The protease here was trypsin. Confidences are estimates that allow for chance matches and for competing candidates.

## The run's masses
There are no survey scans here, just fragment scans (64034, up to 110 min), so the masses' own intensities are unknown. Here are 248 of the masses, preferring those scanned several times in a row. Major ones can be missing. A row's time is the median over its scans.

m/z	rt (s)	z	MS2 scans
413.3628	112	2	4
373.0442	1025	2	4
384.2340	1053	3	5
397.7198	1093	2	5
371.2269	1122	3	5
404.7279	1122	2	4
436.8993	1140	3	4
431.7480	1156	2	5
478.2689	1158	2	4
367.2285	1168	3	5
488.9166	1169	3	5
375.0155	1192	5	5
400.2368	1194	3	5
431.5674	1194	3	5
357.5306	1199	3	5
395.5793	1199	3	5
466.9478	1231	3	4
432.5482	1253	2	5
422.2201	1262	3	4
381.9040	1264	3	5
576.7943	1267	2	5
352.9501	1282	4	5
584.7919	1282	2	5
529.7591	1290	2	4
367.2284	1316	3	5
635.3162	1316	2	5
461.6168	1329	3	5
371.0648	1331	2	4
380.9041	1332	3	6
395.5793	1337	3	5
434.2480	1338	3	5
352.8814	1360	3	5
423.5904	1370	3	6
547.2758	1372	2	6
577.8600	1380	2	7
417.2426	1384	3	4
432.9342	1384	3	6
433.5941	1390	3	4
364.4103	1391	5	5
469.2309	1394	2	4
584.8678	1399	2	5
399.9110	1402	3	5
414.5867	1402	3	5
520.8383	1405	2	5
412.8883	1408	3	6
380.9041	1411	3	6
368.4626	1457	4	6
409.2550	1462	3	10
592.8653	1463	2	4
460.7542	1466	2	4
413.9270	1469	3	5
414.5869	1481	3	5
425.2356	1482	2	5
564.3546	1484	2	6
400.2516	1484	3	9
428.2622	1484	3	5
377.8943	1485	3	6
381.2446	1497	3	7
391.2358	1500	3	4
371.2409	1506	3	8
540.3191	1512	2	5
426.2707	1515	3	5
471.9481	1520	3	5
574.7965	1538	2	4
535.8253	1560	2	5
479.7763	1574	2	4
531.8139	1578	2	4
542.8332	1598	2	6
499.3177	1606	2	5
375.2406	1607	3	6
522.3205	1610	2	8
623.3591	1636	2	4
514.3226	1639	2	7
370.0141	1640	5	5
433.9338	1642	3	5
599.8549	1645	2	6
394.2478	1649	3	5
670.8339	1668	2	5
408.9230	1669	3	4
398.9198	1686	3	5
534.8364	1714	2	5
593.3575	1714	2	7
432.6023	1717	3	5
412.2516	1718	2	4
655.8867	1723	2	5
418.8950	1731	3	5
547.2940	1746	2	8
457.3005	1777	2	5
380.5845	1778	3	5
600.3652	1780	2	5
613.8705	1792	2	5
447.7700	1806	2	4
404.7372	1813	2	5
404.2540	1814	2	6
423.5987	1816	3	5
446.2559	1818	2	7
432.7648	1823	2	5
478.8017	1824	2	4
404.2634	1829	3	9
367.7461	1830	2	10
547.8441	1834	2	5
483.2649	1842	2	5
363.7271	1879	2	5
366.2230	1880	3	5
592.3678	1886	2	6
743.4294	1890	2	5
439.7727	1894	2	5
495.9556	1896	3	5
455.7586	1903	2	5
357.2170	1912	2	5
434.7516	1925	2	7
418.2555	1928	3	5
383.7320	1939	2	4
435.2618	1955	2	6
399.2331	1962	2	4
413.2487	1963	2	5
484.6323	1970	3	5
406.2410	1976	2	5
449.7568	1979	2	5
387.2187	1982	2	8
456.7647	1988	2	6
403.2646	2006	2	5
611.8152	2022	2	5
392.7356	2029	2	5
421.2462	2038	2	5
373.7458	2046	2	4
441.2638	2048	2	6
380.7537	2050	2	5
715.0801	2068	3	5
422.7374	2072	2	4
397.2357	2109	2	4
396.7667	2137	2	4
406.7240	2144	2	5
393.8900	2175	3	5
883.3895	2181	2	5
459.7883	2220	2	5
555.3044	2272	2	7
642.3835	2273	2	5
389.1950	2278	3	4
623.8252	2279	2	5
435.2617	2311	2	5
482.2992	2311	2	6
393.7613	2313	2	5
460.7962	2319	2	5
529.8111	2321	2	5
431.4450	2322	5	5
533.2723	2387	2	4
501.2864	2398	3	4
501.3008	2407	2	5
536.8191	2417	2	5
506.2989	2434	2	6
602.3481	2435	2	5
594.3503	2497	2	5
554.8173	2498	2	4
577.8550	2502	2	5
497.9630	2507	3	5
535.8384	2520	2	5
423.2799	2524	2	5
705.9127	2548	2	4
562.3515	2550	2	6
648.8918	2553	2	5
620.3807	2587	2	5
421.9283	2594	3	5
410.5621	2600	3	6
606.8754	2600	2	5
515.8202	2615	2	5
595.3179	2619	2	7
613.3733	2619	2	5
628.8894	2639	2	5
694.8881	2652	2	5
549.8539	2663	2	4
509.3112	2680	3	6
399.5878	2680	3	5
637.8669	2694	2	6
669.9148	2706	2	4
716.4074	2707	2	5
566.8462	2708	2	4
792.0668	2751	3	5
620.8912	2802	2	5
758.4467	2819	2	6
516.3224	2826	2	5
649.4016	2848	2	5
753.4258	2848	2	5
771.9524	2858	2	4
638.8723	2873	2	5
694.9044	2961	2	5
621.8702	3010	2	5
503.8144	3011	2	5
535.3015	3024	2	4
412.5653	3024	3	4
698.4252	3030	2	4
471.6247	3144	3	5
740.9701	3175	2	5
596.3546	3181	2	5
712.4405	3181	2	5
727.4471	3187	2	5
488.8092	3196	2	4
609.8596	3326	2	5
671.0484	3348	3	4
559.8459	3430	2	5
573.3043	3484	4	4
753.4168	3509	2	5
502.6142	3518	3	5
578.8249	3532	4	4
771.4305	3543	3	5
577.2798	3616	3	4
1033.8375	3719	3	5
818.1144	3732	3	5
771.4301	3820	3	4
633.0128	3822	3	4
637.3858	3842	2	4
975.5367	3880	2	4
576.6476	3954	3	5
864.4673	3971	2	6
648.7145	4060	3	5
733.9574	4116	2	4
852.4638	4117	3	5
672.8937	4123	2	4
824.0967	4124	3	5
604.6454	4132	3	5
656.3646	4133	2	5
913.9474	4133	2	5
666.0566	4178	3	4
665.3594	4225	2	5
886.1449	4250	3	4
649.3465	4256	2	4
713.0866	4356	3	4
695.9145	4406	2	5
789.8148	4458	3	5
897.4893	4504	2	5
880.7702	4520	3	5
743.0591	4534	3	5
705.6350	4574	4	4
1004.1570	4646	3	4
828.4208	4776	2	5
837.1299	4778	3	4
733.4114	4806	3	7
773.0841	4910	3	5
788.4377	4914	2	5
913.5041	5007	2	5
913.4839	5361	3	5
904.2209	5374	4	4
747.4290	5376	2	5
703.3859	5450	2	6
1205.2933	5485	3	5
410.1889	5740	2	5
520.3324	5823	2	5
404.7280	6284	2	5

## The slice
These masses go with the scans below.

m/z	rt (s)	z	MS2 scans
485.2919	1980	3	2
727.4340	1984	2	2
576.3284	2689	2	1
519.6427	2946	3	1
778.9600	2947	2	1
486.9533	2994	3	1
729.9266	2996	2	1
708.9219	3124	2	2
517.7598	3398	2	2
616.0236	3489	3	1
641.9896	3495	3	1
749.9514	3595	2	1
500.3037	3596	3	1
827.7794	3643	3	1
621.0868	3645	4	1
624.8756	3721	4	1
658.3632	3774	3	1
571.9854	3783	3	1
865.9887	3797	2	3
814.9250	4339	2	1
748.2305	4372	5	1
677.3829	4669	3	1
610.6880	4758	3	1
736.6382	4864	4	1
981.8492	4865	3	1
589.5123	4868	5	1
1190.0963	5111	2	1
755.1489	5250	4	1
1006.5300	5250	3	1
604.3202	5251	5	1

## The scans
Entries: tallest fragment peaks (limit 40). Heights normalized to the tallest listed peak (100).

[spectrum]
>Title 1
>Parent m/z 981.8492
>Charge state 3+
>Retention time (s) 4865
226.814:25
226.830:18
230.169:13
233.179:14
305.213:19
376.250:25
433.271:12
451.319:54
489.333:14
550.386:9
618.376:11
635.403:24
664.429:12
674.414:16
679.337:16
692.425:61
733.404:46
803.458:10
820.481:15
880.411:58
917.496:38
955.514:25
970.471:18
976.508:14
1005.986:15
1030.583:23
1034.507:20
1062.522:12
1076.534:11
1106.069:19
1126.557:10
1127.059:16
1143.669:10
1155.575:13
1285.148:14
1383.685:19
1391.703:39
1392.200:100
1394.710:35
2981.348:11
Peptide: [+304.2071]-AIEDWDQYRESLEALQGPSK[+304.2071]
Reliability: very strong, 99%
Close rivals: none close
Fragment annotation: 305.213 [tag ion] | 376.250 [b1] | 451.319 [y1] | 489.333 [b2] | 618.376 [b3] | 635.403 [y3] | 674.414 [y4-H2O] | 692.425 [y4] | 733.404 [b4] | 803.458 [y5-NH3] | 820.481 [y5] | 955.514 [y14 2+] | 970.471 [b13 2+] | 1005.986 [b14 2+] | 1034.507 [b6] | 1062.522 [b15 2+] | 1106.069 [y16 2+] | 1126.557 [b16 2+] | 1127.059 [b16 2+ iso1]

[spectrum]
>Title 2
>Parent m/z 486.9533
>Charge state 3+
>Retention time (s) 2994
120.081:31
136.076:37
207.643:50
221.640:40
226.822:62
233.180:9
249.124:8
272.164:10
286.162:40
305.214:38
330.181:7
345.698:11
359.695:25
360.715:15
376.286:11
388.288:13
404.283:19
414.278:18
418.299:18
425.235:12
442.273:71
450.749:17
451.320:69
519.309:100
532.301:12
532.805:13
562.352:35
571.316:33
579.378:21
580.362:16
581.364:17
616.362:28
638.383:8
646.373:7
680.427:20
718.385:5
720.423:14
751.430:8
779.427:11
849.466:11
Peptide: [+304.2071]-VDPYTQK[+304.2071]
Reliability: very strong, 99%
Close rivals: none close
Fragment annotation: 136.076 [imm. Y] | 305.214 [tag ion] | 376.286 [a1] | 404.283 [b1] | 451.320 [y1] | 519.309 [b2] | 562.352 [y2-NH3] | 579.378 [y2] | 616.362 [b3] | 680.427 [y3] | 751.430 [a4] | 779.427 [b4]

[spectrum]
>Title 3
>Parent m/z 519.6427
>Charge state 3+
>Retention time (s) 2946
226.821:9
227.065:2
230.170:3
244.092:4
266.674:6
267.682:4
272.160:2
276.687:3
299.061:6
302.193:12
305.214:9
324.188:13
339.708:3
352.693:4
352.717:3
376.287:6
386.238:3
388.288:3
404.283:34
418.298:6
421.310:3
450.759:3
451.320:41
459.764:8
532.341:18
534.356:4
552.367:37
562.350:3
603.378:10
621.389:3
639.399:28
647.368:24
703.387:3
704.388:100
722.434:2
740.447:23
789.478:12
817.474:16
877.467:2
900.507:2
Peptide: [+304.2071]-VQDGITSTK[+304.2071]
Reliability: very strong, 99%
Close rivals: none close
Fragment annotation: 244.092 [QD internal] | 267.682 [y2-H2O 2+] | 272.160 [GIT internal] | 276.687 [y2 2+] | 305.214 [tag ion] | 376.287 [a1] | 404.283 [b1] | 451.320 [y1] | 532.341 [b2] | 534.356 [y2-H2O] | 552.367 [y2] | 621.389 [y3-H2O] | 639.399 [y3] | 647.368 [b3] | 704.388 [b4] | 722.434 [y4-H2O] | 740.447 [y4] | 789.478 [a5] | 817.474 [b5] | 900.507 [b6-H2O]

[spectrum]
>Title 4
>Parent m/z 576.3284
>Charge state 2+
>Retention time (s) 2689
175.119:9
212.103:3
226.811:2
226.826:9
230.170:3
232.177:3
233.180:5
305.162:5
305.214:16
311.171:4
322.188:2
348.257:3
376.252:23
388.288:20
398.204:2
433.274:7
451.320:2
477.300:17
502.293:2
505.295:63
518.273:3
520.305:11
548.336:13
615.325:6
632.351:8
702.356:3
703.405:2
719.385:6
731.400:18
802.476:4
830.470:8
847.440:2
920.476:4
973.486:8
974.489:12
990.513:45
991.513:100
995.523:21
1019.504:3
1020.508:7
Peptide: [+304.2071]-QSPNVFR
Reliability: very strong, 99%
Close rivals: none close
Fragment annotation: 175.119 [y1] | 305.162 [y2-NH3] | 305.214 [tag ion] | 322.188 [y2] | 433.274 [b1] | 502.293 [b2-H2O] | 518.273 [y4-NH3] | 520.305 [b2] | 615.325 [y5-NH3] | 632.351 [y5] | 702.356 [y6-NH3] | 703.405 [a4] | 719.385 [y6] | 731.400 [b4] | 802.476 [a5] | 830.470 [b5]

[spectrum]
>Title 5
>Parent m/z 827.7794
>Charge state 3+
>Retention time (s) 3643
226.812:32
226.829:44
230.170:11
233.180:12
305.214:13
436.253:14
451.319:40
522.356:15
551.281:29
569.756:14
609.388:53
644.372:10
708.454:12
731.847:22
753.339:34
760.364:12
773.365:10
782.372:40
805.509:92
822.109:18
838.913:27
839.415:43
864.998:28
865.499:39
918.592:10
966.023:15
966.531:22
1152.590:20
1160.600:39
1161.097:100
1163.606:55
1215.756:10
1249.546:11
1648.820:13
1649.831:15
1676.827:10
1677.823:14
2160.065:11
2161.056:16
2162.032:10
Peptide: [+304.2071]-MDSDDRNQPVTLPVSAK[+304.2071]
Reliability: very strong, 99%
Close rivals: none close
Fragment annotation: 305.214 [tag ion] | 436.253 [b1] | 451.319 [y1] | 522.356 [y2] | 551.281 [b2] | 569.756 [b7 2+] | 609.388 [y3] | 708.454 [y4] | 731.847 [b10 2+] | 753.339 [b4] | 773.365 [b11-H2O 2+] | 782.372 [b11 2+] | 805.509 [y5] | 822.109 [precursor-NH3 3+] | 838.913 [b12 2+] | 839.415 [b12 2+ iso1] | 864.998 [y13 2+] | 865.499 [y13 2+ iso1] | 918.592 [y6] | 966.023 [y15 2+] | 966.531 [y15 2+ iso1] | 1215.756 [y9] | 1249.546 [b8-NH3] | 1648.820 [a12] | 1649.831 [a12 iso1] | 1676.827 [b12] | 1677.823 [b12 iso1]

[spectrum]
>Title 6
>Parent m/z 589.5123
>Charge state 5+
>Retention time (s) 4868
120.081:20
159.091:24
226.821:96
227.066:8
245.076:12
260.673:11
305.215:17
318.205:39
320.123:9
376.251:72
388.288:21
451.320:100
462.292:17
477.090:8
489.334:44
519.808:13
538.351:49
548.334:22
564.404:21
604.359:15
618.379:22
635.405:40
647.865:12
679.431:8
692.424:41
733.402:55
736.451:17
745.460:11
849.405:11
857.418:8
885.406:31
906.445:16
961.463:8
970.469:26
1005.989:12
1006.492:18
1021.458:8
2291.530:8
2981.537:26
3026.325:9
Same neutral mass as scan 1, in a different charge state and at about the same time. The peaks in common include scan 1's b2, b3, b4, b13 2+, b14 2+, y1, y3 and y4.
Peptide: [+304.2071]-AIEDWDQYRESLEALQGPSK[+304.2071]
Reliability: very strong, 99%
Close rivals: none close
Fragment annotation: 159.091 [imm. W] | 227.066 [ED-H2O internal] | 245.076 [ED internal] | 260.673 [y2-H2O 2+] | 305.215 [tag ion] | 318.205 [y3 2+] | 376.251 [b1] | 451.320 [y1] | 489.334 [b2] | 538.351 [y2] | 618.379 [b3] | 635.405 [y3] | 692.424 [y4] | 733.402 [b4] | 849.405 [b11 2+] | 961.463 [b13-H2O 2+] | 970.469 [b13 2+] | 1005.989 [b14 2+] | 1006.492 [b14 2+ iso1]

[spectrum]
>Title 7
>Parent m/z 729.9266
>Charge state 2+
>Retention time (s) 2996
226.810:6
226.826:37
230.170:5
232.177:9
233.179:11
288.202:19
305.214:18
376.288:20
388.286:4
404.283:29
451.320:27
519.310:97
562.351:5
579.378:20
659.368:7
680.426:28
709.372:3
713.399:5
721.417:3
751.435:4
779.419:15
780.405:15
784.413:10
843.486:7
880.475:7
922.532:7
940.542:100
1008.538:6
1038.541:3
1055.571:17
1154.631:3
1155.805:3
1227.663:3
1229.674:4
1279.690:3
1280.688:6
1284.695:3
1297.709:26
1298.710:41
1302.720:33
Same neutral mass as scan 2, at another charge and at about the same time. Shared peaks include scan 2's b1, b2, b4, y1, y2 and y3.
Peptide: [+304.2071]-VDPYTQK[+304.2071]
Reliability: very strong, 99%
Close rivals: none close
Fragment annotation: 305.214 [tag ion] | 376.288 [a1] | 404.283 [b1] | 451.320 [y1] | 519.310 [b2] | 562.351 [y2-NH3] | 579.378 [y2] | 680.426 [y3] | 721.417 [precursor-NH3 2+] | 751.435 [a4] | 779.419 [b4] | 843.486 [y4] | 880.475 [b5] | 922.532 [y5-H2O] | 940.542 [y5] | 1008.538 [b6] | 1038.541 [y6-NH3] | 1055.571 [y6]

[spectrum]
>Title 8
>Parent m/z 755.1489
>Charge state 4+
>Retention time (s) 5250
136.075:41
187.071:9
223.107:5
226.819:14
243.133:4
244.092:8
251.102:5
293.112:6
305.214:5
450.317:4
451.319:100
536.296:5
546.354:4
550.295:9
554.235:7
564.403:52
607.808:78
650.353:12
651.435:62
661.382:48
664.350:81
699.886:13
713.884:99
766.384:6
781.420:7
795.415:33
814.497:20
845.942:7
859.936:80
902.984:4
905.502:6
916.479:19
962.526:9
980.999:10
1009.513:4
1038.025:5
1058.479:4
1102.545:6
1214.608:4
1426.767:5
Peptide: [+304.2071]-LQDPFGHDLVYELEGGEYSLK[+304.2071]
Reliability: very strong, 99%
Close rivals: none close
Fragment annotation: 136.075 [imm. Y] | 187.071 [EG internal] | 223.107 [YS-CO internal] | 243.133 [EL internal] | 244.092 [QD internal] | 251.102 [YS internal] | 293.112 [YE internal] | 305.214 [tag ion] | 451.319 [y1] | 546.354 [b2] | 550.295 [b7 2+] | 554.235 [PFGHD internal] | 564.403 [y2] | 607.808 [b8 2+] | 650.353 [y9 2+] | 651.435 [y3] | 661.382 [b3] | 664.350 [b9 2+] | 713.884 [b10 2+] | 795.415 [b11 2+] | 814.497 [y4] | 845.942 [y12 2+] | 859.936 [b12 2+] | 905.502 [b5] | 916.479 [b13 2+] | 962.526 [b6] | 980.999 [b14 2+] | 1009.513 [b15 2+] | 1038.025 [b16 2+] | 1102.545 [b17 2+] | 1214.608 [b8] | 1426.767 [b10]

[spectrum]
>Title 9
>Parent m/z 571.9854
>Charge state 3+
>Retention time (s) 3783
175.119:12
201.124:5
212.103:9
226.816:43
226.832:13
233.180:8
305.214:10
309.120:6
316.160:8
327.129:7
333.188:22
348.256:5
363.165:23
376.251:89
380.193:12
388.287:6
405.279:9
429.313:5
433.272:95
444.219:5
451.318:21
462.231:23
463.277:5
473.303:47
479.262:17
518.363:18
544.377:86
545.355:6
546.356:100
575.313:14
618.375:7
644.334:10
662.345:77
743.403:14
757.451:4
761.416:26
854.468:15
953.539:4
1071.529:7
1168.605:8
Peptide: [+304.2071]-QIPNN[-17.0265]VVSLESAR
Reliability: moderate, 70%
Close rivals: other - very weak, 30%
Fragment annotation: 175.119 [y1] | 201.124 [SL internal] | 212.103 [PN internal] | 305.214 [tag ion] | 309.120 [PNN[-17.0265] internal] | 316.160 [y3-NH3] | 333.188 [y3] | 405.279 [a1] | 433.272 [b1] | 444.219 [y4-H2O] | 462.231 [y4] | 518.363 [a2] | 546.356 [b2] | 575.313 [y5] | 644.334 [y6-H2O] | 662.345 [y6] | 743.403 [y7-H2O] | 757.451 [b4] | 761.416 [y7] | 854.468 [b5] | 953.539 [b6] | 1168.605 [y11]

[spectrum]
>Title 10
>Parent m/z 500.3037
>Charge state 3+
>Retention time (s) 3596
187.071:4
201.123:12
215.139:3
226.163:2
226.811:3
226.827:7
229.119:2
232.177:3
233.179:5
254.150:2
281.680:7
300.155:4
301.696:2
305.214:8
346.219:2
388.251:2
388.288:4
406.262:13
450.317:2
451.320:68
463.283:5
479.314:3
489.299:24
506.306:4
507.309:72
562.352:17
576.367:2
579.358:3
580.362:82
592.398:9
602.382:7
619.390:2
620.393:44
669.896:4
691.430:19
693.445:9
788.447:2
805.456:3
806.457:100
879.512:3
Peptide: [+304.2071]-TTIADIEK[+304.2071]
Reliability: very strong, 99%
Close rivals: none close
Fragment annotation: 187.071 [AD internal] | 201.123 [DI-CO internal] | 215.139 [TI internal] | 226.163 [y1 2+] | 229.119 [DI internal] | 281.680 [y2-H2O 2+] | 300.155 [IAD internal] | 305.214 [tag ion] | 406.262 [b1] | 451.320 [y1] | 479.314 [a2] | 489.299 [b2-H2O] | 507.309 [b2] | 562.352 [y2-H2O] | 580.362 [y2] | 592.398 [a3] | 602.382 [b3-H2O] | 620.393 [b3] | 691.430 [b4] | 693.445 [y3] | 788.447 [b5-H2O] | 806.457 [b5] | 879.512 [y5]

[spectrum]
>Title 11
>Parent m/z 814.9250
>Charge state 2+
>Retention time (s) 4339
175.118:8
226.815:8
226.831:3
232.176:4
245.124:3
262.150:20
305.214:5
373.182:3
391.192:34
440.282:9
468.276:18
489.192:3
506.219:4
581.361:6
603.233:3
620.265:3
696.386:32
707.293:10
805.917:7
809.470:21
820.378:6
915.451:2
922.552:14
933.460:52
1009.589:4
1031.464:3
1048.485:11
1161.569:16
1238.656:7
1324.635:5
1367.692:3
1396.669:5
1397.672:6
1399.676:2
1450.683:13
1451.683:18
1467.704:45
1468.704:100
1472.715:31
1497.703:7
Peptide: [+304.2071]-YLDLISNDESR
Reliability: very strong, 99%
Close rivals: none close
Fragment annotation: 175.118 [y1] | 245.124 [y2-NH3] | 262.150 [y2] | 305.214 [tag ion] | 373.182 [y3-H2O] | 391.192 [y3] | 440.282 [a1] | 468.276 [b1] | 489.192 [y4-NH3] | 506.219 [y4] | 581.361 [b2] | 603.233 [y5-NH3] | 620.265 [y5] | 696.386 [b3] | 707.293 [y6] | 805.917 [precursor-H2O 2+] | 809.470 [b4] | 820.378 [y7] | 915.451 [y8-H2O] | 922.552 [b5] | 933.460 [y8] | 1009.589 [b6] | 1031.464 [y9-NH3] | 1048.485 [y9] | 1161.569 [y10] | 1238.656 [b8] | 1367.692 [b9]

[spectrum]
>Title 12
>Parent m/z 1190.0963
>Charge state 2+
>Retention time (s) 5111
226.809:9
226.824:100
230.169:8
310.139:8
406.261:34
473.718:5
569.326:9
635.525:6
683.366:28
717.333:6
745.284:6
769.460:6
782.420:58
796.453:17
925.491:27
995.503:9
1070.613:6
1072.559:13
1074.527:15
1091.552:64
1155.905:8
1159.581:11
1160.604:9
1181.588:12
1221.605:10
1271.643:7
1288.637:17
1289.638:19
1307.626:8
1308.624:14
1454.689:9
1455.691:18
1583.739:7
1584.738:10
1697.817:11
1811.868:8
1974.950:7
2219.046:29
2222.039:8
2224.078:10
Peptide: [+304.2071]-TYNLEFSEPPDLYMISR
Reliability: very strong, 99%
Close rivals: none close
Fragment annotation: 310.139 [PPD internal] | 406.261 [b1] | 569.326 [b2] | 683.366 [b3] | 782.420 [y6] | 796.453 [b4] | 925.491 [b5] | 1072.559 [b6] | 1074.527 [y9-NH3] | 1091.552 [y9] | 1159.581 [b7] | 1181.588 [precursor-NH3 2+] | 1288.637 [b8] | 1289.638 [b8 iso1] | 1307.626 [y11] | 1454.689 [y12] | 1583.739 [y13] | 1584.738 [y13 iso1]

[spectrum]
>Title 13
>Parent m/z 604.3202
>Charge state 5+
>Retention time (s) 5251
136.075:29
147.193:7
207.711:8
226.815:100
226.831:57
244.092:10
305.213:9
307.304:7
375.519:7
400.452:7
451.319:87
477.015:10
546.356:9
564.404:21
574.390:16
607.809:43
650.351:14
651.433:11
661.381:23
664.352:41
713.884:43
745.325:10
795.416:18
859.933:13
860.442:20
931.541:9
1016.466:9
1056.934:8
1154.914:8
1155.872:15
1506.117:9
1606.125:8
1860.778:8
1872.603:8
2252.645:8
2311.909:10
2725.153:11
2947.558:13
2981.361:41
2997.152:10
The same neutral mass as scan 8, at another charge and at about the same time. Recurring here: that scan's b9 2+, b10 2+, b11 2+, b12 2+, y1, y2, y3 and y9 2+.
Peptide: [+304.2071]-LQDPFGHDLVYELEGGEYSLK[+304.2071]
Reliability: very strong, 99%
Close rivals: none close
Fragment annotation: 136.075 [imm. Y] | 244.092 [QD internal] | 305.213 [tag ion] | 451.319 [y1] | 546.356 [b2] | 564.404 [y2] | 607.809 [b8 2+] | 650.351 [y9 2+] | 651.433 [y3] | 661.381 [b3] | 664.352 [b9 2+] | 713.884 [b10 2+] | 795.416 [b11 2+] | 859.933 [b12 2+] | 860.442 [b12 2+ iso1]

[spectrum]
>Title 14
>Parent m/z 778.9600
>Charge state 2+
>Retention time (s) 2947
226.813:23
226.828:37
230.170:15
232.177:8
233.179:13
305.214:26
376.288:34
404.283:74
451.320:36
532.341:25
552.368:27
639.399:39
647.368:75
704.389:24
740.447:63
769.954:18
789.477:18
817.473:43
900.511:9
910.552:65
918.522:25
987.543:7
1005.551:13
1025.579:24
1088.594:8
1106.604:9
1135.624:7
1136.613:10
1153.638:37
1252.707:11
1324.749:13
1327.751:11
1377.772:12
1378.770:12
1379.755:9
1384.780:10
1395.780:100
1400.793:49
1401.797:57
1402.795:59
The same neutral mass as scan 3, in a different charge state and at about the same time. Recurring here: that scan's b2, b3, b4, b5, y1, y2, y3 and y4.
Peptide: [+304.2071]-VQDGITSTK[+304.2071]
Reliability: very strong, 99%
Close rivals: none close
Fragment annotation: 305.214 [tag ion] | 376.288 [a1] | 404.283 [b1] | 451.320 [y1] | 532.341 [b2] | 552.368 [y2] | 639.399 [y3] | 647.368 [b3] | 704.389 [b4] | 740.447 [y4] | 769.954 [precursor-H2O 2+] | 789.477 [a5] | 817.473 [b5] | 900.511 [b6-H2O] | 910.552 [y6] | 918.522 [b6] | 987.543 [b7-H2O] | 1005.551 [b7] | 1025.579 [y7] | 1088.594 [b8-H2O] | 1106.604 [b8] | 1135.624 [y8-H2O] | 1136.613 [y8-NH3] | 1153.638 [y8]

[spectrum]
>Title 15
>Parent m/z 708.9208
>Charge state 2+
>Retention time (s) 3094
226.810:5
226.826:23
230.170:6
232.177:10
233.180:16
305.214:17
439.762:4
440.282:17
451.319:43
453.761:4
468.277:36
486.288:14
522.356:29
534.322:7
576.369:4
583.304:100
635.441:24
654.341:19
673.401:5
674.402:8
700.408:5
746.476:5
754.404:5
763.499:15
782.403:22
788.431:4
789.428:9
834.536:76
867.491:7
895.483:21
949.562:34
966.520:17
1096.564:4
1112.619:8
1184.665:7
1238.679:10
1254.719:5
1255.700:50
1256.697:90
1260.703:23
Peptide: [+304.2071]-YENALAK[+304.2071]
Reliability: very weak, 35%
Close rivals: other - moderate, 65%
Fragment annotation: 305.214 [tag ion] | 440.282 [a1] | 451.319 [y1] | 468.277 [b1] | 522.356 [y2] | 635.441 [y3] | 700.408 [precursor-NH3 2+] | 754.404 [a4] | 782.403 [b4] | 867.491 [a5] | 895.483 [b5] | 949.562 [y6] | 966.520 [b6]

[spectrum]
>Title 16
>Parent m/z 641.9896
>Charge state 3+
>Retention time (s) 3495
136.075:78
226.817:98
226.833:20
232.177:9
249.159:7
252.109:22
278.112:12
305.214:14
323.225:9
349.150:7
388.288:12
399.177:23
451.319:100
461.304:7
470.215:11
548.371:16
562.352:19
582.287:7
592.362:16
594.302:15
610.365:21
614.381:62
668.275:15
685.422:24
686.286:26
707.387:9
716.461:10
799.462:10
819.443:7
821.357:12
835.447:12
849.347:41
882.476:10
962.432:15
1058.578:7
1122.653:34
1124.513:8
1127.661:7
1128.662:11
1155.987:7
Peptide: NHFASEYIYNAYK[+304.2071]
Reliability: very strong, 99%
Close rivals: none close
Fragment annotation: 136.075 [imm. Y] | 252.109 [b2] | 278.112 [YN internal] | 305.214 [tag ion] | 349.150 [YNA internal] | 399.177 [b3] | 451.319 [y1] | 470.215 [b4] | 614.381 [y2] | 668.275 [b6-H2O] | 685.422 [y3] | 686.286 [b6] | 799.462 [y4] | 821.357 [a7] | 849.347 [b7] | 962.432 [b8] | 1058.578 [y6-NH3]

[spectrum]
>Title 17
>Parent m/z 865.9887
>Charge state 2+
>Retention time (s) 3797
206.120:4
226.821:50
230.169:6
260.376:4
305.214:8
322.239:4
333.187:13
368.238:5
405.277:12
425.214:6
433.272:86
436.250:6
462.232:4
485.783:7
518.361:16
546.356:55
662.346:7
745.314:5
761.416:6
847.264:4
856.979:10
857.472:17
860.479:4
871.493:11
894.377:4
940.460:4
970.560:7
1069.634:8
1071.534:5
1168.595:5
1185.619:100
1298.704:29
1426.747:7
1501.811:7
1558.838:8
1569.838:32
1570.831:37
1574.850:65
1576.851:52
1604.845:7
Peptide: [+304.2071]-QIPNNVVSLESAR
Reliability: very strong, 99%
Close rivals: none close
Fragment annotation: 305.214 [tag ion] | 333.187 [y3] | 405.277 [a1] | 425.214 [PNNV internal] | 433.272 [b1] | 462.232 [y4] | 518.361 [a2] | 546.356 [b2] | 662.346 [y6] | 761.416 [y7] | 856.979 [precursor-H2O 2+] | 857.472 [precursor-NH3 2+] | 860.479 [y8] | 871.493 [b5] | 970.560 [b6] | 1069.634 [b7] | 1071.534 [y10-NH3] | 1168.595 [y11-NH3] | 1185.619 [y11] | 1298.704 [y12]

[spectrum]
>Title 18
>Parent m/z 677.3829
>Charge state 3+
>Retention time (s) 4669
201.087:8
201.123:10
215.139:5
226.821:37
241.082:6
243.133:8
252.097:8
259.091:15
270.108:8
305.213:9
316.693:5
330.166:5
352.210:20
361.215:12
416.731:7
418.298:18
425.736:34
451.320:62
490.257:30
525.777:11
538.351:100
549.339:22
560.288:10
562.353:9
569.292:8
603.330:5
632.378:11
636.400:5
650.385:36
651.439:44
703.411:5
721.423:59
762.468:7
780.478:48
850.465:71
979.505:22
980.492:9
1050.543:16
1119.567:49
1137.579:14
Peptide: [+304.2071]-IMTAEEASIELSK[+304.2071]
Reliability: very strong, 99%
Close rivals: none close
Fragment annotation: 201.087 [AE internal] | 201.123 [SI internal] | 215.139 [IE-CO internal] | 241.082 [EE-H2O internal] | 243.133 [IE internal] | 259.091 [EE internal] | 305.213 [tag ion] | 330.166 [SIE internal] | 418.298 [b1] | 451.320 [y1] | 538.351 [y2] | 549.339 [b2] | 632.378 [b3-H2O] | 650.385 [b3] | 651.439 [y3] | 703.411 [b4-H2O] | 721.423 [b4] | 762.468 [y4-H2O] | 780.478 [y4] | 850.465 [b5] | 979.505 [b6] | 1050.543 [b7] | 1119.567 [b8-H2O] | 1137.579 [b8]

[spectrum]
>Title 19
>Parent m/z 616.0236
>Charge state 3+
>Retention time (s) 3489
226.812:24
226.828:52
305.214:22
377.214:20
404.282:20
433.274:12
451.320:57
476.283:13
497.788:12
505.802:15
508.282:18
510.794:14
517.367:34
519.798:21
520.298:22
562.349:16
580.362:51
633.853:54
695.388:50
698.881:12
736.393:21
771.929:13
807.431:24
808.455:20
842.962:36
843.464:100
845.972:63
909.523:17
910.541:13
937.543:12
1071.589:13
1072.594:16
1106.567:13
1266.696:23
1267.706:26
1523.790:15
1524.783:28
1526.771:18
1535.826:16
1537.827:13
Peptide: [+304.2071]-RYEALTLDEK[+304.2071]
Reliability: very strong, 99%
Close rivals: none close
Fragment annotation: 305.214 [tag ion] | 377.214 [b3 2+] | 451.320 [y1] | 510.794 [b6-H2O 2+] | 519.798 [b6 2+] | 520.298 [b6 2+ iso1] | 562.349 [y2-H2O] | 580.362 [y2] | 633.853 [b8 2+] | 695.388 [y3] | 736.393 [b3-NH3] | 807.431 [b4-NH3] | 909.523 [y5] | 937.543 [b5] | 1266.696 [b8] | 1267.706 [b8 iso1]

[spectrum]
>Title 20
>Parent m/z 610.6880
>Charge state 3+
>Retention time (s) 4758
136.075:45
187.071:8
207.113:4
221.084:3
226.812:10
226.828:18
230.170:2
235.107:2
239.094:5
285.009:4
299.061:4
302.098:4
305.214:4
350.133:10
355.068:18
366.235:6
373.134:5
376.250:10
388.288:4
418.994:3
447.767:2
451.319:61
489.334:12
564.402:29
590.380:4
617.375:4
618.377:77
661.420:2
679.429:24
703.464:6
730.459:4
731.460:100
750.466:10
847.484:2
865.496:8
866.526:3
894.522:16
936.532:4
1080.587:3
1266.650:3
Peptide: [+304.2071]-ALELYADADLK[+304.2071]
Reliability: very strong, 99%
Close rivals: none close
Fragment annotation: 136.075 [imm. Y] | 187.071 [AD internal] | 207.113 [YA-CO internal] | 235.107 [YA internal] | 302.098 [DAD internal] | 305.214 [tag ion] | 350.133 [YAD internal] | 373.134 [ADAD internal] | 376.250 [b1] | 451.319 [y1] | 489.334 [b2] | 564.402 [y2] | 590.380 [a3] | 618.377 [b3] | 661.420 [y3-H2O] | 679.429 [y3] | 703.464 [a4] | 731.460 [b4] | 750.466 [y4] | 847.484 [y5-H2O] | 865.496 [y5] | 866.526 [a5] | 894.522 [b5] | 936.532 [y6] | 1080.587 [b7] | 1266.650 [b9]

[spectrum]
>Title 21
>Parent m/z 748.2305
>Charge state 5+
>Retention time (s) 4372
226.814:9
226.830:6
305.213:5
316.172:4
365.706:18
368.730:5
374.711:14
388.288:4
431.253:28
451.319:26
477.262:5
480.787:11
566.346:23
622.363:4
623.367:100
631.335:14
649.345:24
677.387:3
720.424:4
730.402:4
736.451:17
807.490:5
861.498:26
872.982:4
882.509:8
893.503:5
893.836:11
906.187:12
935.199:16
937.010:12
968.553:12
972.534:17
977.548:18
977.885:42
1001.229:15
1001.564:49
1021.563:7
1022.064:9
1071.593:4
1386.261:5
Peptide: [+304.2071]-GDATVLVVGADDK[+304.2071]VETRPIVASQAIGDK[+304.2071]
Reliability: strong, 90%
Close rivals: none close
Fragment annotation: 305.213 [tag ion] | 368.730 [y4 2+] | 451.319 [y1] | 477.262 [b2] | 566.346 [y2] | 623.367 [y3] | 631.335 [b4-H2O] | 649.345 [b4] | 730.402 [b5-H2O] | 736.451 [y4] | 807.490 [y5] | 861.498 [b6] | 893.503 [y20 3+] | 893.836 [y20 3+ iso1] | 977.548 [b23 3+] | 977.885 [b23 3+ iso1] | 1001.229 [b24 3+] | 1001.564 [b24 3+ iso1]

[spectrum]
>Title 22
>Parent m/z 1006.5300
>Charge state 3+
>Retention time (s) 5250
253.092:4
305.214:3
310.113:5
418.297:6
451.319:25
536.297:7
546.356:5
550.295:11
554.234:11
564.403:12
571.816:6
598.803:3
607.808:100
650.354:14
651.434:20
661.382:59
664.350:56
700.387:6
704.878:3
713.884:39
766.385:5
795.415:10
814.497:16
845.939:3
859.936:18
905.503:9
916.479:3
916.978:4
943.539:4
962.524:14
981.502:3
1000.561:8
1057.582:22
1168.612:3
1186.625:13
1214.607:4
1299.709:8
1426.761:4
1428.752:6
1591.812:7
The same neutral mass as scan 8, at another charge and at about the same time. Recurring here: that scan's b12 2+, b13 2+, y1, y2, y3, y4, y9 2+ and y12 2+.
Peptide: [+304.2071]-LQDPFGHDLVYELEGGEYSLK[+304.2071]
Reliability: very strong, 99%
Close rivals: none close
Fragment annotation: 253.092 [HD internal] | 305.214 [tag ion] | 310.113 [GHD internal] | 418.297 [b1] | 451.319 [y1] | 546.356 [b2] | 550.295 [b7 2+] | 554.234 [PFGHD internal] | 564.403 [y2] | 598.803 [b8-H2O 2+] | 607.808 [b8 2+] | 650.354 [y9 2+] | 651.434 [y3] | 661.382 [b3] | 664.350 [b9 2+] | 704.878 [b10-H2O 2+] | 713.884 [b10 2+] | 795.415 [b11 2+] | 814.497 [y4] | 845.939 [y12 2+] | 859.936 [b12 2+] | 905.503 [b5] | 916.479 [b13 2+] | 916.978 [b13 2+ iso1] | 943.539 [y5] | 962.524 [b6] | 1000.561 [y6] | 1057.582 [y7] | 1168.612 [y8-H2O] | 1186.625 [y8] | 1214.607 [b8] | 1299.709 [y9] | 1426.761 [b10] | 1428.752 [y10] | 1591.812 [y11]

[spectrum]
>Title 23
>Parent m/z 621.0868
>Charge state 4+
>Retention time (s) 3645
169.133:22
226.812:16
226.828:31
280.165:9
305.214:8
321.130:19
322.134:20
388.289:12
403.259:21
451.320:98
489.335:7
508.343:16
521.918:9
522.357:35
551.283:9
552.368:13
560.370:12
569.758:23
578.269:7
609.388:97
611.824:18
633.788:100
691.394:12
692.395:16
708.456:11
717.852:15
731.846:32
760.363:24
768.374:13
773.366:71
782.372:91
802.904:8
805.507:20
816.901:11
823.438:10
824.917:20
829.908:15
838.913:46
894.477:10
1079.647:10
Same neutral mass as scan 5, in a different charge state and at about the same time. Shared peaks include scan 5's b10 2+, b11 2+, b12 2+, y1, y2, y3, y4 and y5.
Peptide: [+304.2071]-MDSDDRNQPVTLPVSAK[+304.2071]
Reliability: very strong, 99%
Close rivals: none close
Fragment annotation: 305.214 [tag ion] | 403.259 [y5 2+] | 451.320 [y1] | 522.357 [y2] | 551.283 [b2] | 569.758 [b7 2+] | 609.388 [y3] | 633.788 [b8 2+] | 708.456 [y4] | 731.846 [b10 2+] | 773.366 [b11-H2O 2+] | 782.372 [b11 2+] | 805.507 [y5] | 829.908 [b12-H2O 2+] | 838.913 [b12 2+]

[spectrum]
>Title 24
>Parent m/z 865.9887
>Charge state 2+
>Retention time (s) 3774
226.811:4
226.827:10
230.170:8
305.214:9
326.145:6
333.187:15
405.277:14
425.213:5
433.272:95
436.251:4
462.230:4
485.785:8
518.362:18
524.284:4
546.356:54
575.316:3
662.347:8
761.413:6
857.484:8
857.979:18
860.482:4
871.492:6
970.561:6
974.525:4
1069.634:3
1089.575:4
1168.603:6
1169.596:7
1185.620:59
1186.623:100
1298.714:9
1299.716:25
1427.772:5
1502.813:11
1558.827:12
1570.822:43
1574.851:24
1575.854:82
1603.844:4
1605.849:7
The same precursor as scan 17 and at about the same time. Shared peaks include scan 17's b7, y3, y4, y6, y7, y8, y11 and y12.
Peptide: [+304.2071]-QIPNNVVSLESAR
Reliability: very strong, 99%
Close rivals: none close
Fragment annotation: 305.214 [tag ion] | 326.145 [PNN internal] | 333.187 [y3] | 405.277 [a1] | 425.213 [PNNV internal] | 433.272 [b1] | 462.230 [y4] | 518.362 [a2] | 524.284 [PNNVV internal] | 546.356 [b2] | 575.316 [y5] | 662.347 [y6] | 761.413 [y7] | 860.482 [y8] | 871.492 [b5] | 970.561 [b6] | 974.525 [y9] | 1069.634 [b7] | 1168.603 [y11-NH3] | 1185.620 [y11] | 1298.714 [y12]

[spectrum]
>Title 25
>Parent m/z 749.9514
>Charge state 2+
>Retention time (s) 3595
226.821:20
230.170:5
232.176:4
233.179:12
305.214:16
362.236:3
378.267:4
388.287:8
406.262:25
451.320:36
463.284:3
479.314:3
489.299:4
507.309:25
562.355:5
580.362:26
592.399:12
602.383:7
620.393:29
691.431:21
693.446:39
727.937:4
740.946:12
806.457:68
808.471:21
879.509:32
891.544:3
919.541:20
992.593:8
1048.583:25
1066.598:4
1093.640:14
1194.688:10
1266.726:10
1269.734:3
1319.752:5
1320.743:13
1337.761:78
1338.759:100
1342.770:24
Same neutral mass as scan 10, at another charge and at about the same time. The peaks in common include that scan's b2, b3, b4, b5, y1, y2, y3 and y5.
Peptide: [+304.2071]-TTIADIEK[+304.2071]
Reliability: very strong, 99%
Close rivals: none close
Fragment annotation: 305.214 [tag ion] | 378.267 [a1] | 406.262 [b1] | 451.320 [y1] | 479.314 [a2] | 489.299 [b2-H2O] | 507.309 [b2] | 562.355 [y2-H2O] | 580.362 [y2] | 592.399 [a3] | 602.383 [b3-H2O] | 620.393 [b3] | 691.431 [b4] | 693.446 [y3] | 740.946 [precursor-H2O 2+] | 806.457 [b5] | 808.471 [y4] | 879.509 [y5] | 891.544 [a6] | 919.541 [b6] | 992.593 [y6] | 1048.583 [b7] | 1093.640 [y7]

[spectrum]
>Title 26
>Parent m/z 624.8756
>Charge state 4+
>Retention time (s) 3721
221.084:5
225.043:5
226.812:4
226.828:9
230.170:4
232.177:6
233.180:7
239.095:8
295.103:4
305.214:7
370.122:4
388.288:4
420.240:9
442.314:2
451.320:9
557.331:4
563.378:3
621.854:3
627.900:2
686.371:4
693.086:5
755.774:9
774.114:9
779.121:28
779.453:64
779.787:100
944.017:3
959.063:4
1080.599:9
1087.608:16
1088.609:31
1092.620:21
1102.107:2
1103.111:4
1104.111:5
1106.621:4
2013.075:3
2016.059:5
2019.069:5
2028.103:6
Peptide: [+304.2071]-DNFK[+304.2071]EELEK[+304.2071]K[+304.2071]
Reliability: strong, 90%
Close rivals: none close
Fragment annotation: 305.214 [tag ion] | 420.240 [b1] | 442.314 [y2 2+] | 451.320 [y1] | 557.331 [b4 2+] | 563.378 [y4 2+] | 621.854 [b5 2+] | 627.900 [y5 2+] | 686.371 [b6 2+] | 693.086 [y9 3+]

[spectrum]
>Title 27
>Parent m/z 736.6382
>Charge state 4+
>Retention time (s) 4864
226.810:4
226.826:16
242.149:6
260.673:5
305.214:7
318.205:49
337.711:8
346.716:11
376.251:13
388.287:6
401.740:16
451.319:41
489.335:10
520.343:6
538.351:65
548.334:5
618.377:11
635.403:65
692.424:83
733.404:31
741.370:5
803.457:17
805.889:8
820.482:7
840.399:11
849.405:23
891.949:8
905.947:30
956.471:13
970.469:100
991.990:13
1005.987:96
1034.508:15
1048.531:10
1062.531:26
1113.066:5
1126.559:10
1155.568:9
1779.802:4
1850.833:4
The same neutral mass as scan 6, at another charge and at about the same time. Recurring here: scan 6's b11 2+, b13 2+, b14 2+, y1, y2, y3, y3 2+ and y4.
Peptide: [+304.2071]-AIEDWDQYRESLEALQGPSK[+304.2071]
Reliability: very strong, 99%
Close rivals: none close
Fragment annotation: 242.149 [LQ internal] | 260.673 [y2-H2O 2+] | 305.214 [tag ion] | 318.205 [y3 2+] | 337.711 [y4-H2O 2+] | 346.716 [y4 2+] | 376.251 [b1] | 401.740 [y5-H2O 2+] | 451.319 [y1] | 489.335 [b2] | 520.343 [y2-H2O] | 538.351 [y2] | 618.377 [b3] | 635.403 [y3] | 692.424 [y4] | 733.404 [b4] | 741.370 [b9 2+] | 803.457 [y5-NH3] | 805.889 [b10 2+] | 820.482 [y5] | 840.399 [b11-H2O 2+] | 849.405 [b11 2+] | 905.947 [b12 2+] | 970.469 [b13 2+] | 1005.987 [b14 2+] | 1034.508 [b6] | 1062.531 [b15 2+] | 1126.559 [b16 2+]

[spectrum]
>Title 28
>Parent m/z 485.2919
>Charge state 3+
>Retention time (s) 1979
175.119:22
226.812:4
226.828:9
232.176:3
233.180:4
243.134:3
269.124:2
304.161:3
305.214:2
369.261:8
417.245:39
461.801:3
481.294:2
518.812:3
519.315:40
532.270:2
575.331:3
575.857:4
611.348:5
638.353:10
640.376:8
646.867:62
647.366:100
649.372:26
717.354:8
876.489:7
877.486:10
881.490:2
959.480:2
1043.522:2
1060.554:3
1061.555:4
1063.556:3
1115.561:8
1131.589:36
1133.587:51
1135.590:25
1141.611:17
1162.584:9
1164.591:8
Peptide: [+304.2071]-K[+304.2071]GQDIER
Reliability: very strong, 99%
Close rivals: none close
Fragment annotation: 175.119 [y1] | 304.161 [y2] | 305.214 [tag ion] | 369.261 [b1 2+] | 417.245 [y3] | 461.801 [b3 2+] | 519.315 [b4 2+] | 532.270 [y4] | 575.857 [b5 2+] | 640.376 [b6 2+] | 717.354 [y6]

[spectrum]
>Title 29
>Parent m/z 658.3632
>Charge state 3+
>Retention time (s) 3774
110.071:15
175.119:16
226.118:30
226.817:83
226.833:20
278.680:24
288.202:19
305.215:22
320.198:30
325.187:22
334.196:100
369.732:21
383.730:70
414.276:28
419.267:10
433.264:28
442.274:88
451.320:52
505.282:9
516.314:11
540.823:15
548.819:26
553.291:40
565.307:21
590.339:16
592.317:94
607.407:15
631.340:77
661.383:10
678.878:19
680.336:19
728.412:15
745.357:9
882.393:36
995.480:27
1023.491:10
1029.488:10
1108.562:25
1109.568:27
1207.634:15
Peptide: [+304.2071]-HPQVVIISDDIYNR
Reliability: very strong, 99%
Close rivals: none close
Fragment annotation: 110.071 [imm. H] | 175.119 [y1] | 226.118 [PQ internal] | 305.215 [tag ion] | 325.187 [b3-H2O 2+] | 334.196 [b3 2+] | 383.730 [b4 2+] | 414.276 [a1] | 433.264 [b5 2+] | 442.274 [b1] | 565.307 [y4] | 680.336 [y5] | 882.393 [y7] | 995.480 [y8] | 1108.562 [y9] | 1109.568 [y9 iso1] | 1207.634 [y10]

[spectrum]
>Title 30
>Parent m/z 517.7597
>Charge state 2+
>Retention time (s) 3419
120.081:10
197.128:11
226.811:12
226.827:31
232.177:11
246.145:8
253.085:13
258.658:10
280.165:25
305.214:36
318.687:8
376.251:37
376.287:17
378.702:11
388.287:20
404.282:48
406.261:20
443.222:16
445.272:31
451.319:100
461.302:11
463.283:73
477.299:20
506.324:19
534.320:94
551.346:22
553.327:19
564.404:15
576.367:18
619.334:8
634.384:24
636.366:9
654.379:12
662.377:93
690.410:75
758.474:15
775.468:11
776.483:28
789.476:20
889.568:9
Peptide: none found

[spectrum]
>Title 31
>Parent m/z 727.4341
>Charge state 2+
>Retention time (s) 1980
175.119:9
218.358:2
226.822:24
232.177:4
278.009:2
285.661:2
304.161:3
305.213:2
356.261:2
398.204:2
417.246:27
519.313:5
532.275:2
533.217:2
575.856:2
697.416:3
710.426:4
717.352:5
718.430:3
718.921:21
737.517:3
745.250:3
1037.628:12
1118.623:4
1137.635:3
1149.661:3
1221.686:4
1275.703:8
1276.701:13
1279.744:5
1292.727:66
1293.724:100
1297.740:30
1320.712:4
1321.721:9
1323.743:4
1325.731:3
Same neutral mass as scan 28, in a different charge state and at about the same time. The peaks in common include that scan's b4 2+, b5 2+, y1, y2, y3, y4 and y6.
Peptide: [+304.2071]-K[+304.2071]GQDIER
Reliability: very strong, 99%
Close rivals: none close
Fragment annotation: 175.119 [y1] | 304.161 [y2] | 305.213 [tag ion] | 417.246 [y3] | 519.313 [b4 2+] | 532.275 [y4] | 575.856 [b5 2+] | 717.352 [y6] | 718.430 [precursor-H2O 2+] | 718.921 [precursor-NH3 2+] | 737.517 [b1] | 1037.628 [b4] | 1279.744 [b6]

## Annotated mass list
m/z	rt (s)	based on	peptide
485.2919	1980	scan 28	[+304.2071]-K[+304.2071]GQDIER
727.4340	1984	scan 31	[+304.2071]-K[+304.2071]GQDIER
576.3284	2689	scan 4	[+304.2071]-QSPNVFR
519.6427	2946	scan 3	[+304.2071]-VQDGITSTK[+304.2071]
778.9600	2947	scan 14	[+304.2071]-VQDGITSTK[+304.2071]
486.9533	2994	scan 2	[+304.2071]-VDPYTQK[+304.2071]
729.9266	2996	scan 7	[+304.2071]-VDPYTQK[+304.2071]
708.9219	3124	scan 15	[+304.2071]-YENALAK[+304.2071] (only a guess)
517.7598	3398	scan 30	no label
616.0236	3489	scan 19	[+304.2071]-RYEALTLDEK[+304.2071]
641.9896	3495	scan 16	NHFASEYIYNAYK[+304.2071]
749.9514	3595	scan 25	[+304.2071]-TTIADIEK[+304.2071]
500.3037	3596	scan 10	[+304.2071]-TTIADIEK[+304.2071]
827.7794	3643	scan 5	[+304.2071]-MDSDDRNQPVTLPVSAK[+304.2071]
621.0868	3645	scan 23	[+304.2071]-MDSDDRNQPVTLPVSAK[+304.2071]
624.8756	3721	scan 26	[+304.2071]-DNFK[+304.2071]EELEK[+304.2071]K[+304.2071]
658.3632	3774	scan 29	[+304.2071]-HPQVVIISDDIYNR
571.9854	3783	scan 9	[+304.2071]-QIPNN[-17.0265]VVSLESAR (uncertain)
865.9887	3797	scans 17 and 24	[+304.2071]-QIPNNVVSLESAR
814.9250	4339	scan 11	[+304.2071]-YLDLISNDESR
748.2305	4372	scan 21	[+304.2071]-GDATVLVVGADDK[+304.2071]VETRPIVASQAIGDK[+304.2071]
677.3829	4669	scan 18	[+304.2071]-IMTAEEASIELSK[+304.2071]
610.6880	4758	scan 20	[+304.2071]-ALELYADADLK[+304.2071]
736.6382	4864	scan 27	[+304.2071]-AIEDWDQYRESLEALQGPSK[+304.2071]
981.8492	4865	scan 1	[+304.2071]-AIEDWDQYRESLEALQGPSK[+304.2071]
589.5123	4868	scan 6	[+304.2071]-AIEDWDQYRESLEALQGPSK[+304.2071]
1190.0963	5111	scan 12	[+304.2071]-TYNLEFSEPPDLYMISR
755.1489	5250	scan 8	[+304.2071]-LQDPFGHDLVYELEGGEYSLK[+304.2071]
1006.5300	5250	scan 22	[+304.2071]-LQDPFGHDLVYELEGGEYSLK[+304.2071]
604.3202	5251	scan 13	[+304.2071]-LQDPFGHDLVYELEGGEYSLK[+304.2071]